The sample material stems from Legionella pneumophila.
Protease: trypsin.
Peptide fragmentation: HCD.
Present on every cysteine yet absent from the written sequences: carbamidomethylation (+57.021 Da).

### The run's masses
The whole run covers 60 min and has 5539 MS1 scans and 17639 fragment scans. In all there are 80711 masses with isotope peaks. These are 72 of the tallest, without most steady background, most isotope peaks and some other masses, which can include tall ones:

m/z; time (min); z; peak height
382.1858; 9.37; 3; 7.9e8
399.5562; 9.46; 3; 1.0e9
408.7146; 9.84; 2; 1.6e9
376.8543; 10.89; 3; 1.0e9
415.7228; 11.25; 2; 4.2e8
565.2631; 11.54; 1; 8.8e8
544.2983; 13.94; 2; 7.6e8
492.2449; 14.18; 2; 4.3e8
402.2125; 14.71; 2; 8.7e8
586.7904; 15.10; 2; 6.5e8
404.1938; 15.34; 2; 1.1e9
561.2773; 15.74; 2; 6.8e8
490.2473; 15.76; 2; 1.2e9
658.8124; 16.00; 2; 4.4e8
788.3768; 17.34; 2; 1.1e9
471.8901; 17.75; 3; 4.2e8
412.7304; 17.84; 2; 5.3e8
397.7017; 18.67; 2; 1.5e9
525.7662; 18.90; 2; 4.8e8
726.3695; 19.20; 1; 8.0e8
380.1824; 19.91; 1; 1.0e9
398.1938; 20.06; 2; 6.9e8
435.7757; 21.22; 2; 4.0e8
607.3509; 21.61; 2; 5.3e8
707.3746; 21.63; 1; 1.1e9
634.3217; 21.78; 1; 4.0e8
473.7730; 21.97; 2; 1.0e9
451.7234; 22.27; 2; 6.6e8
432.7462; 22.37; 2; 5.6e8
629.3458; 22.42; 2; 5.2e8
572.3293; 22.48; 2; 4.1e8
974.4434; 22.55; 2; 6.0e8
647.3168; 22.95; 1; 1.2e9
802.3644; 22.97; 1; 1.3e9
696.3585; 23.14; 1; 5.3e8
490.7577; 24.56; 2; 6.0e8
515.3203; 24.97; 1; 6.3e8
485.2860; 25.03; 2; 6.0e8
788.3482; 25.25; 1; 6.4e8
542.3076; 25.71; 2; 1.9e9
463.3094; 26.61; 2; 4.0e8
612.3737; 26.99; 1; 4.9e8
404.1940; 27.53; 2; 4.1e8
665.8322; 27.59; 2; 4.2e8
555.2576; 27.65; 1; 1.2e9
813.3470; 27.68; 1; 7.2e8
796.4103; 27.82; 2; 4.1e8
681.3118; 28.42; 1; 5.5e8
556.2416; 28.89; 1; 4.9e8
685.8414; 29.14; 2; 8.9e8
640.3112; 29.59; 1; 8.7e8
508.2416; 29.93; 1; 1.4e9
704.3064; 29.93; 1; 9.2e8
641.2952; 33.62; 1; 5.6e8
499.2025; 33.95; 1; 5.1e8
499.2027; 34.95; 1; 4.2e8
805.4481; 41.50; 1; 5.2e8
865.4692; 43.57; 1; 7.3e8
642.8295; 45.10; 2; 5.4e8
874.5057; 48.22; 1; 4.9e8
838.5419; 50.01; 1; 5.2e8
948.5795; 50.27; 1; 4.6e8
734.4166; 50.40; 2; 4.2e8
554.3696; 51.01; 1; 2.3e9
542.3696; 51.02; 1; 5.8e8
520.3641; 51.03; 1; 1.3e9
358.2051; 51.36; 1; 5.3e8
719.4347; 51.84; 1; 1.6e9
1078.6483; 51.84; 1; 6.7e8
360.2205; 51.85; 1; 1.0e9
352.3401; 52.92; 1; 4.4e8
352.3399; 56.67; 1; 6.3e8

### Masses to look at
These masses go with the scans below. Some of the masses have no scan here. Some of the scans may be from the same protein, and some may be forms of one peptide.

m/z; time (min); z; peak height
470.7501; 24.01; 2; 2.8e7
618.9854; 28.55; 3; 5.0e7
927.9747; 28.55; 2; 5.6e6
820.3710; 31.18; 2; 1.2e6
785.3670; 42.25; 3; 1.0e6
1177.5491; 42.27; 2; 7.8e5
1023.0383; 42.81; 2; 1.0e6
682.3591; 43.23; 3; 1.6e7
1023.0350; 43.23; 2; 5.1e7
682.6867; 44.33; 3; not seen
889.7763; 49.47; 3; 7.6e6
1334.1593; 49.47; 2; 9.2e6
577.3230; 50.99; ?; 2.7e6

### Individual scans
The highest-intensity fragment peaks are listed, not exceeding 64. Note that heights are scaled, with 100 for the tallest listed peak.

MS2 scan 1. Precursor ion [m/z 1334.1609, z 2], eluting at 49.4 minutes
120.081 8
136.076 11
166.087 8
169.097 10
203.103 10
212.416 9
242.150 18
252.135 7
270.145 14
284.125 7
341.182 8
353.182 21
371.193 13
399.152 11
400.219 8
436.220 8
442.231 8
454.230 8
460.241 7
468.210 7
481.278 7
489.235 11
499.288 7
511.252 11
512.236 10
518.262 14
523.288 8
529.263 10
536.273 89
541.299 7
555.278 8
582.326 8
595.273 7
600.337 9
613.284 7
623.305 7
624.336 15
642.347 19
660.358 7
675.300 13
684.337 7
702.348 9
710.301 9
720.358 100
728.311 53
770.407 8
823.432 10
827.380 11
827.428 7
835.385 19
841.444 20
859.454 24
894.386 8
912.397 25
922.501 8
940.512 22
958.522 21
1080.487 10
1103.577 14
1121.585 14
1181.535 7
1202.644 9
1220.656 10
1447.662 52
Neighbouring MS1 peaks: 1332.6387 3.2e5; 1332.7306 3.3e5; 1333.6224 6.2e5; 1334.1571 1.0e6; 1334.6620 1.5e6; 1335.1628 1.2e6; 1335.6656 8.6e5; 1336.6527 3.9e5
Explained peaks:
166.087	y1 +F
536.273	y5
623.305	y6 +S
720.358	y7 +P
835.385	y8 +D
1447.662	y14
460.241	b5
660.358	b7 +SI
859.454	b9 +QA
958.522	b10 +V
1121.585	b11 +Y
1220.656	b12 +V
518.262	y5-H2O
702.348	y7-H2O
341.182	b4-H2O
442.231	b5-H2O
529.263	b6-H2O
642.347	b7-H2O
770.407	b8-H2O
841.444	b9-H2O
940.512	b10-H2O
1103.577	b11-H2O
1202.644	b12-H2O
169.097	int(PA)
203.103	int(TT)
242.150	int(IQ)
252.135	int(PAT-H2O)
270.145	int(PAT)
284.125	int(PAD)
353.182	int(PSPA)
371.193	int(PATT)
399.152	int(PADD)
400.219	int(SIQA)
454.230	int(PSPAT)
512.236	int(PADDL)
555.278	int(PSPATT)
613.284	int(PADDLT)
120.081	immonium F
136.076	immonium Y
Best match: TGSITSIQAVYVPADDLTDPSPATTF - 0.90

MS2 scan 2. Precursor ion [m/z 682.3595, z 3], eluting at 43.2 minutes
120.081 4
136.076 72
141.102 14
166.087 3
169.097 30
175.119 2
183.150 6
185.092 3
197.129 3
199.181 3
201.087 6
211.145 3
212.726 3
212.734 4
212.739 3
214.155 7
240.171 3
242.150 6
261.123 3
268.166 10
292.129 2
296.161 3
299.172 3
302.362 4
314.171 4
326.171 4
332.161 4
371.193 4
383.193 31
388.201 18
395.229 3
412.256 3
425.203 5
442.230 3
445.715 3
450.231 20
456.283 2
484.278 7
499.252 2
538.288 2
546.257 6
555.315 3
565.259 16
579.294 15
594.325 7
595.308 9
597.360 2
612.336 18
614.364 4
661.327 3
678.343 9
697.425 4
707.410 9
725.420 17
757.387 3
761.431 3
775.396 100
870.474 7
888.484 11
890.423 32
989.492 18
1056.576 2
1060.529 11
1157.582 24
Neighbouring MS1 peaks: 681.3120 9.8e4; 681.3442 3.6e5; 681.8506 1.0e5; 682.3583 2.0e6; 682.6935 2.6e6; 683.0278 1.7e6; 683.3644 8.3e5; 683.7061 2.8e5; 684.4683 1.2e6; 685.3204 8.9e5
Explained peaks:
175.119	y1 +R
450.231	y4 +STS
565.259	y5 +D
678.343	y6 +L
775.396	y7 +P
388.201	y7++
890.423	y8 +D
445.715	y8++
989.492	y9 +V
1060.529	y10 +A
1157.582	y11 +P
579.294	y11++
242.150	b2 +QI
442.230	b4 +AE
555.315	b5 +L
612.336	b6 +G
725.420	b7 +I
888.484	b8 +Y
1056.576	b10 +PA
757.387	y7-H2O
296.161	b3-NH3
425.203	b4-NH3
538.288	b5-NH3
594.325	b6-H2O
595.308	b6-NH3
707.410	b7-H2O
870.474	b8-H2O
214.155	a2
697.425	a7
141.102	int(PA-CO)
169.097	int(PA)
183.150	int(PL-CO)
201.087	int(AE)
211.145	int(PL)
261.123	int(YP)
268.166	int(PAV)
314.171	int(IAE)
326.171	int(DPL)
332.161	int(YPA)
371.193	int(AELG)
383.193	int(PAVD)
136.076	immonium Y
Best match: QIAELGIYPAVDPLDSTSR - 0.99

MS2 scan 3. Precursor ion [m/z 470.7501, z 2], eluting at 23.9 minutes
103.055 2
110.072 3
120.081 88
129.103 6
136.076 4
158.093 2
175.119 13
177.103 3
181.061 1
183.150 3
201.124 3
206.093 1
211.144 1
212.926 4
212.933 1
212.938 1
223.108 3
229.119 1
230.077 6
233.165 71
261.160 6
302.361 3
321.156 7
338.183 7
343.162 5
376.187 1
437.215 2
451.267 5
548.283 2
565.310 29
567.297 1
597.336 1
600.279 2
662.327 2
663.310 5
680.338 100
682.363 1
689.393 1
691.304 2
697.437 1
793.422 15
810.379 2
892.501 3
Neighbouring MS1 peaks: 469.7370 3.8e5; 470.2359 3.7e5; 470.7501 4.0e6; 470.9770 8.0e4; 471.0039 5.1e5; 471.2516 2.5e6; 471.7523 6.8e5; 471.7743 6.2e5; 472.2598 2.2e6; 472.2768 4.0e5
Explained peaks:
175.119	y1 +R
338.183	y2 +Y
451.267	y3 +I
565.310	y4 +N
680.338	y5 +D
793.422	y6 +I
261.160	b2 +FI
376.187	b3 +D
158.093	y1-NH3
321.156	y2-NH3
548.283	y4-NH3
662.327	y5-H2O
663.310	y5-NH3
233.165	a2
201.124	int(ID-CO)
229.119	int(ID)
230.077	int(DN)
343.162	int(IDN)
120.081	immonium F
136.076	immonium Y
Best match: FIDNIYR - 0.99

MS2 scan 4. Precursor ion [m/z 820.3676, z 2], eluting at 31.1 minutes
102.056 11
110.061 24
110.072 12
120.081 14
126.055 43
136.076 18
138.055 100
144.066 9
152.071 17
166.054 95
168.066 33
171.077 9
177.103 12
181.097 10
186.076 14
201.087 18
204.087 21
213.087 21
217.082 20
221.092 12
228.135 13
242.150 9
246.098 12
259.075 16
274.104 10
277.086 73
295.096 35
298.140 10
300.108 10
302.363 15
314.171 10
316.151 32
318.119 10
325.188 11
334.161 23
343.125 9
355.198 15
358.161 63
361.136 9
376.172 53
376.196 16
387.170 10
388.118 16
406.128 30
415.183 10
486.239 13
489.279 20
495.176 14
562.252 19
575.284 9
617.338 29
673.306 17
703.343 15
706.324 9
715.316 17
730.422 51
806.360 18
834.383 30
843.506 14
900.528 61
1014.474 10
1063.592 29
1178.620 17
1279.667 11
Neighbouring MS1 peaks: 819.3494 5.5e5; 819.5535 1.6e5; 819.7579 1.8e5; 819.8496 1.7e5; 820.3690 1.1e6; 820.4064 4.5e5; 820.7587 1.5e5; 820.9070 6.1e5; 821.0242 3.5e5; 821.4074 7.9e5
Explained peaks:
166.054	y1 +M(ox)
295.096	y2 +E
495.176	y4 +AE
806.360	y7 +PTL
387.170	b4
486.239	b5 +V
706.324	b7 +GY
834.383	b8 +Q
277.086	y2-H2O
406.128	y3-H2O
1014.474	b10-H2O
228.135	int(AVG)
314.171	int(LAE)
355.198	int(PSAV)
575.284	int(PSAVGY)
102.056	immonium E
136.076	immonium Y
Best match: MPSAVGYQPTLAEEM(ox) - 0.90

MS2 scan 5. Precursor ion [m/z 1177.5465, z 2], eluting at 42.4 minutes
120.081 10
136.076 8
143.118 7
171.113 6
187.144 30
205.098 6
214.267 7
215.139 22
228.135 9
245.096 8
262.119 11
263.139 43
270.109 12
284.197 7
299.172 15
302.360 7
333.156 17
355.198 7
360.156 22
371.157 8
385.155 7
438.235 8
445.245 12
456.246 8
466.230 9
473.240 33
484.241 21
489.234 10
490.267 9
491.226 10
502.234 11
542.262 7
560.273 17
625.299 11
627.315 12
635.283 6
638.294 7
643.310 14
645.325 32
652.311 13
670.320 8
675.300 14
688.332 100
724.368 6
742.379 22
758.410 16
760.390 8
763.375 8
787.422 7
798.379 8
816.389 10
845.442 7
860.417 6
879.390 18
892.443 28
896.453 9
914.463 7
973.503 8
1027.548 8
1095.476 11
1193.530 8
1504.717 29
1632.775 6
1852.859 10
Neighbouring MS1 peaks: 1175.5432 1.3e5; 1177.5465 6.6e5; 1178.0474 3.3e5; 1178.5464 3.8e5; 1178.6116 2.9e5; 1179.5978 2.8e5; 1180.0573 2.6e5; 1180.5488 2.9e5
Explained peaks:
1193.530	y10
1504.717	y13 +PTL
1632.775	y14 +Q
1852.859	y16 +GY
245.096	b2 +M(ox)P
502.234	b5 +SAV
385.155	b4-H2O
438.235	b5-CH4SO
136.076	immonium Y
Best match: M(ox)PSAVGYQPTLAEEMGMLQER - 0.90

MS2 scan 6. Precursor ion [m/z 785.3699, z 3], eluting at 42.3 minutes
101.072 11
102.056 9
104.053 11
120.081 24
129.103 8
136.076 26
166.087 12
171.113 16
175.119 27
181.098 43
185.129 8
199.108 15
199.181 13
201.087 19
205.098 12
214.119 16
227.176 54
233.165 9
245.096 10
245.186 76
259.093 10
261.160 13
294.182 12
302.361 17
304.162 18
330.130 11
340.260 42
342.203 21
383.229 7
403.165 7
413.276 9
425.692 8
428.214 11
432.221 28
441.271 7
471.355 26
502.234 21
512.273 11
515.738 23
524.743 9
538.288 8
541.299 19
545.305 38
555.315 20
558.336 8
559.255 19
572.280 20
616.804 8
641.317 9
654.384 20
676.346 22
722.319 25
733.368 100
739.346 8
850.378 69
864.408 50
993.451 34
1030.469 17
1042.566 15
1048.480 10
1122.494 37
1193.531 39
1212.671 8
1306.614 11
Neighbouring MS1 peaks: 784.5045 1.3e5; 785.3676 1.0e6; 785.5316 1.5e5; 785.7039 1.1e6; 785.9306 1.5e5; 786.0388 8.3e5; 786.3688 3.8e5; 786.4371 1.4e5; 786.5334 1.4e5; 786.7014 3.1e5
Same neutral mass as scan 5, at another charge and at about the same time. Recurring here: scan 5's b2, b5 and y10.
Explained peaks:
175.119	y1 +R
304.162	y2 +E
432.221	y3 +Q
545.305	y4 +L
676.346	y5 +M
733.368	y6 +G
864.408	y7 +M
993.451	y8 +E
1122.494	y9 +E
1193.531	y10 +A
1306.614	y11 +L
245.096	b2 +M(ox)P
403.165	b4 +SA
502.234	b5 +V
559.255	b6 +G
722.319	b7 +Y
850.378	b8 +Q
1048.480	b10 +PT
181.098	b2-CH4SO
1030.469	b10-H2O
171.113	int(AV)
185.129	int(LA)
199.108	int(PT)
201.087	int(AE)
259.093	int(EE)
330.130	int(AEE)
383.229	int(PTLA)
512.273	int(PTLAE)
641.317	int(PTLAEE)
101.072	immonium Q
102.056	immonium E
104.053	immonium M
136.076	immonium Y
Best match: M(ox)PSAVGYQPTLAEEMGMLQER - 0.98

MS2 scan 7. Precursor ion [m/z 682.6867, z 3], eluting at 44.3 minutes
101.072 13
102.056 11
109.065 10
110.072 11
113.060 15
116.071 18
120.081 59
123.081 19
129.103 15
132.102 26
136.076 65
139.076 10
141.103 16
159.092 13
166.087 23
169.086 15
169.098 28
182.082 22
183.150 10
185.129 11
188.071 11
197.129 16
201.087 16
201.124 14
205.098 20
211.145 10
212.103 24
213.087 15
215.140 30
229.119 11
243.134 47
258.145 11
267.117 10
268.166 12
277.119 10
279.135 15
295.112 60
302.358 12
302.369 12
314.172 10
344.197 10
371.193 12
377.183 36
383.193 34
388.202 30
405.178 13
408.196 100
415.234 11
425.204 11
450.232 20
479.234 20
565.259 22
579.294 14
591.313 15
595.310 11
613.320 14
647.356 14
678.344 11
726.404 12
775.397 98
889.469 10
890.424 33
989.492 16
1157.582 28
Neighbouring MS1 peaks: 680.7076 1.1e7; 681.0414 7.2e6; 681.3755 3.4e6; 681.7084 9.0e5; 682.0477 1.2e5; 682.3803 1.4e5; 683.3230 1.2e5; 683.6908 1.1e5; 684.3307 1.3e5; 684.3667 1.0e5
Relative to scan 2, this peptide measures about 0.98 Da heavier. Shared peaks include that scan's y5, y6, y7, y7++, y8, y9, y11 and y11++. Shifted by that mass: that scan's b2 to 243.134, b6 to 613.320, b7 to 726.404, b8 to 889.469.
Explained peaks:
450.232	y4
565.259	y5 +D
678.344	y6 +L
775.397	y7 +P
388.202	y7++
890.424	y8 +D
989.492	y9 +V
1157.582	y11 +PA
579.294	y11++
243.134	b2 +Q(deam)I
314.172	b3 +A
613.320	b6 +ELG
726.404	b7 +I
889.469	b8 +Y
425.204	b4-H2O
595.310	b6-H2O
102.056	a1
215.140	a2
268.166	int(PAV)
371.193	int(AELG)
383.193	int(PAVD)
136.076	immonium Y
Best match: Q(deam)IAELGIYPAVDPLDSTSR - 0.98

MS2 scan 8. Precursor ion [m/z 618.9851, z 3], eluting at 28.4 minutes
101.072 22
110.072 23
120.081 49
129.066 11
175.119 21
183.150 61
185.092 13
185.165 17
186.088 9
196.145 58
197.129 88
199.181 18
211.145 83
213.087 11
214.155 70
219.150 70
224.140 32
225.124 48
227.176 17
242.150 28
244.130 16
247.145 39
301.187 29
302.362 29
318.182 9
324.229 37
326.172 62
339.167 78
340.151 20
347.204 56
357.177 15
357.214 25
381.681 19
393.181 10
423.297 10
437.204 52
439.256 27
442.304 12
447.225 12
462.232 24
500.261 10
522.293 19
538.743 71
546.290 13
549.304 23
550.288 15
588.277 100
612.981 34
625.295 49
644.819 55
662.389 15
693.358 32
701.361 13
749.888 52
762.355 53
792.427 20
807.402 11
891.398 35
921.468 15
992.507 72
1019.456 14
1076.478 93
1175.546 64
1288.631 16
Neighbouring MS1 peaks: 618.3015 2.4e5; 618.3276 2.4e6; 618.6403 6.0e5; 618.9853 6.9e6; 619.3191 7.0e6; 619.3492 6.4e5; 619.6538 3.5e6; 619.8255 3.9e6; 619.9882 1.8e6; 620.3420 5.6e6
Explained peaks:
175.119	y1 +R
347.204	y3 +TA
462.232	y4 +D
625.295	y5 +Y
762.355	y6 +H
381.681	y6++
891.398	y7 +E
1019.456	y8 +Q
1076.478	y9 +G
538.743	y9++
1175.546	y10 +V
588.277	y10++
1288.631	y11 +I
644.819	y11++
701.361	y12++ +L
749.888	y13++ +P
500.261	y13+++
807.402	y14++ +D
242.150	b2 +QL
357.177	b3 +D
224.140	b2-H2O
225.124	b2-NH3
339.167	b3-H2O
340.151	b3-NH3
437.204	b4-NH3
549.304	b5-H2O
550.288	b5-NH3
662.389	b6-H2O
101.072	a1
214.155	a2
612.981	prec-H2O+++
183.150	int(PL-CO)
185.092	int(DP-CO)
186.088	int(GQ)
199.181	int(LI-CO)
211.145	int(PL)
213.087	int(DP)
227.176	int(LI)
324.229	int(PLI)
326.172	int(LDP)
423.297	int(PLIV)
439.256	int(LDPL)
110.072	immonium H
Best match: QLDPLIVGQEHYDTAR - 0.99

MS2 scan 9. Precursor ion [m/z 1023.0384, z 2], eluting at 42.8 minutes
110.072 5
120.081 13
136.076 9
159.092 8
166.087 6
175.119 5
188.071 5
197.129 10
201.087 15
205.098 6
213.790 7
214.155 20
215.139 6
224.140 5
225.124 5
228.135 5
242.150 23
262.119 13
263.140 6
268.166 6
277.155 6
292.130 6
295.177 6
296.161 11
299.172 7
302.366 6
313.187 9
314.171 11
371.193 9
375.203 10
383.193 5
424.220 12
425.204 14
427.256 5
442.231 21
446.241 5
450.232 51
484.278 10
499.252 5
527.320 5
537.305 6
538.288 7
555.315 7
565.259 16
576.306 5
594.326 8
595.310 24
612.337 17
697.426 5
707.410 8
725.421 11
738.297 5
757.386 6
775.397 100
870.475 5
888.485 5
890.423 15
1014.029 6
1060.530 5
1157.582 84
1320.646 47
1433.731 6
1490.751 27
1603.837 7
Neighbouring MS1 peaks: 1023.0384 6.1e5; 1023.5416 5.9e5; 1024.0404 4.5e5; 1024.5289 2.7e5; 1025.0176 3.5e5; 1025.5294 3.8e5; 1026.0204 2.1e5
The same neutral mass as scan 2, at another charge and at about the same time. The peaks in common include scan 2's b8, y1, y4, y5, y7, y8, y10 and y11.
Explained peaks:
175.119	y1 +R
450.232	y4 +STS
565.259	y5 +D
775.397	y7 +PL
890.423	y8 +D
1060.530	y10 +AV
1157.582	y11 +P
1320.646	y12 +Y
1433.731	y13 +I
1490.751	y14 +G
1603.837	y15 +L
242.150	b2 +QI
313.187	b3 +A
442.231	b4 +E
555.315	b5 +L
612.337	b6 +G
725.421	b7 +I
888.485	b8 +Y
757.386	y7-H2O
224.140	b2-H2O
225.124	b2-NH3
295.177	b3-H2O
296.161	b3-NH3
424.220	b4-H2O
425.204	b4-NH3
537.305	b5-H2O
538.288	b5-NH3
594.326	b6-H2O
595.310	b6-NH3
707.410	b7-H2O
870.475	b8-H2O
214.155	a2
527.320	a5
697.426	a7
1014.029	prec-H2O++
201.087	int(AE)
268.166	int(PAV)
277.155	int(IY)
314.171	int(IAE)
371.193	int(AELG)
383.193	int(PAVD)
427.256	int(IAEL)
136.076	immonium Y
Best match: QIAELGIYPAVDPLDSTSR - 0.99

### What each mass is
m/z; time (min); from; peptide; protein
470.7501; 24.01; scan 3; FIDNIYR; atpD
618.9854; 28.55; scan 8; QLDPLIVGQEHYDTAR; atpD
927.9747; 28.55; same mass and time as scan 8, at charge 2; QLDPLIVGQEHYDTAR; atpD
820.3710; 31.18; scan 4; MPSAVGYQPTLAEEM(ox); atpD
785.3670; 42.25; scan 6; M(ox)PSAVGYQPTLAEEMGMLQER; atpD
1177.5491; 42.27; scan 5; M(ox)PSAVGYQPTLAEEMGMLQER; atpD
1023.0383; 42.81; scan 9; QIAELGIYPAVDPLDSTSR; atpD
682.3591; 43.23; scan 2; QIAELGIYPAVDPLDSTSR; atpD
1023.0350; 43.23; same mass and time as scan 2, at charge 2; QIAELGIYPAVDPLDSTSR; atpD
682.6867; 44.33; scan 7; Q(deam)IAELGIYPAVDPLDSTSR; atpD
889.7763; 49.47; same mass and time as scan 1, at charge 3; TGSITSIQAVYVPADDLTDPSPATTF; atpD
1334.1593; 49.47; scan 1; TGSITSIQAVYVPADDLTDPSPATTF; atpD
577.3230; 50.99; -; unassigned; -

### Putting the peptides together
- Scans 1, 2, 3, 4, 5, 6, 7, 8 and 9: 6 peptides of ATP synthase subunit beta (atpD, Q5ZRA1). These scans cover residues 239-245, 260-280, 286-311 and 323-357 of its 458 residues.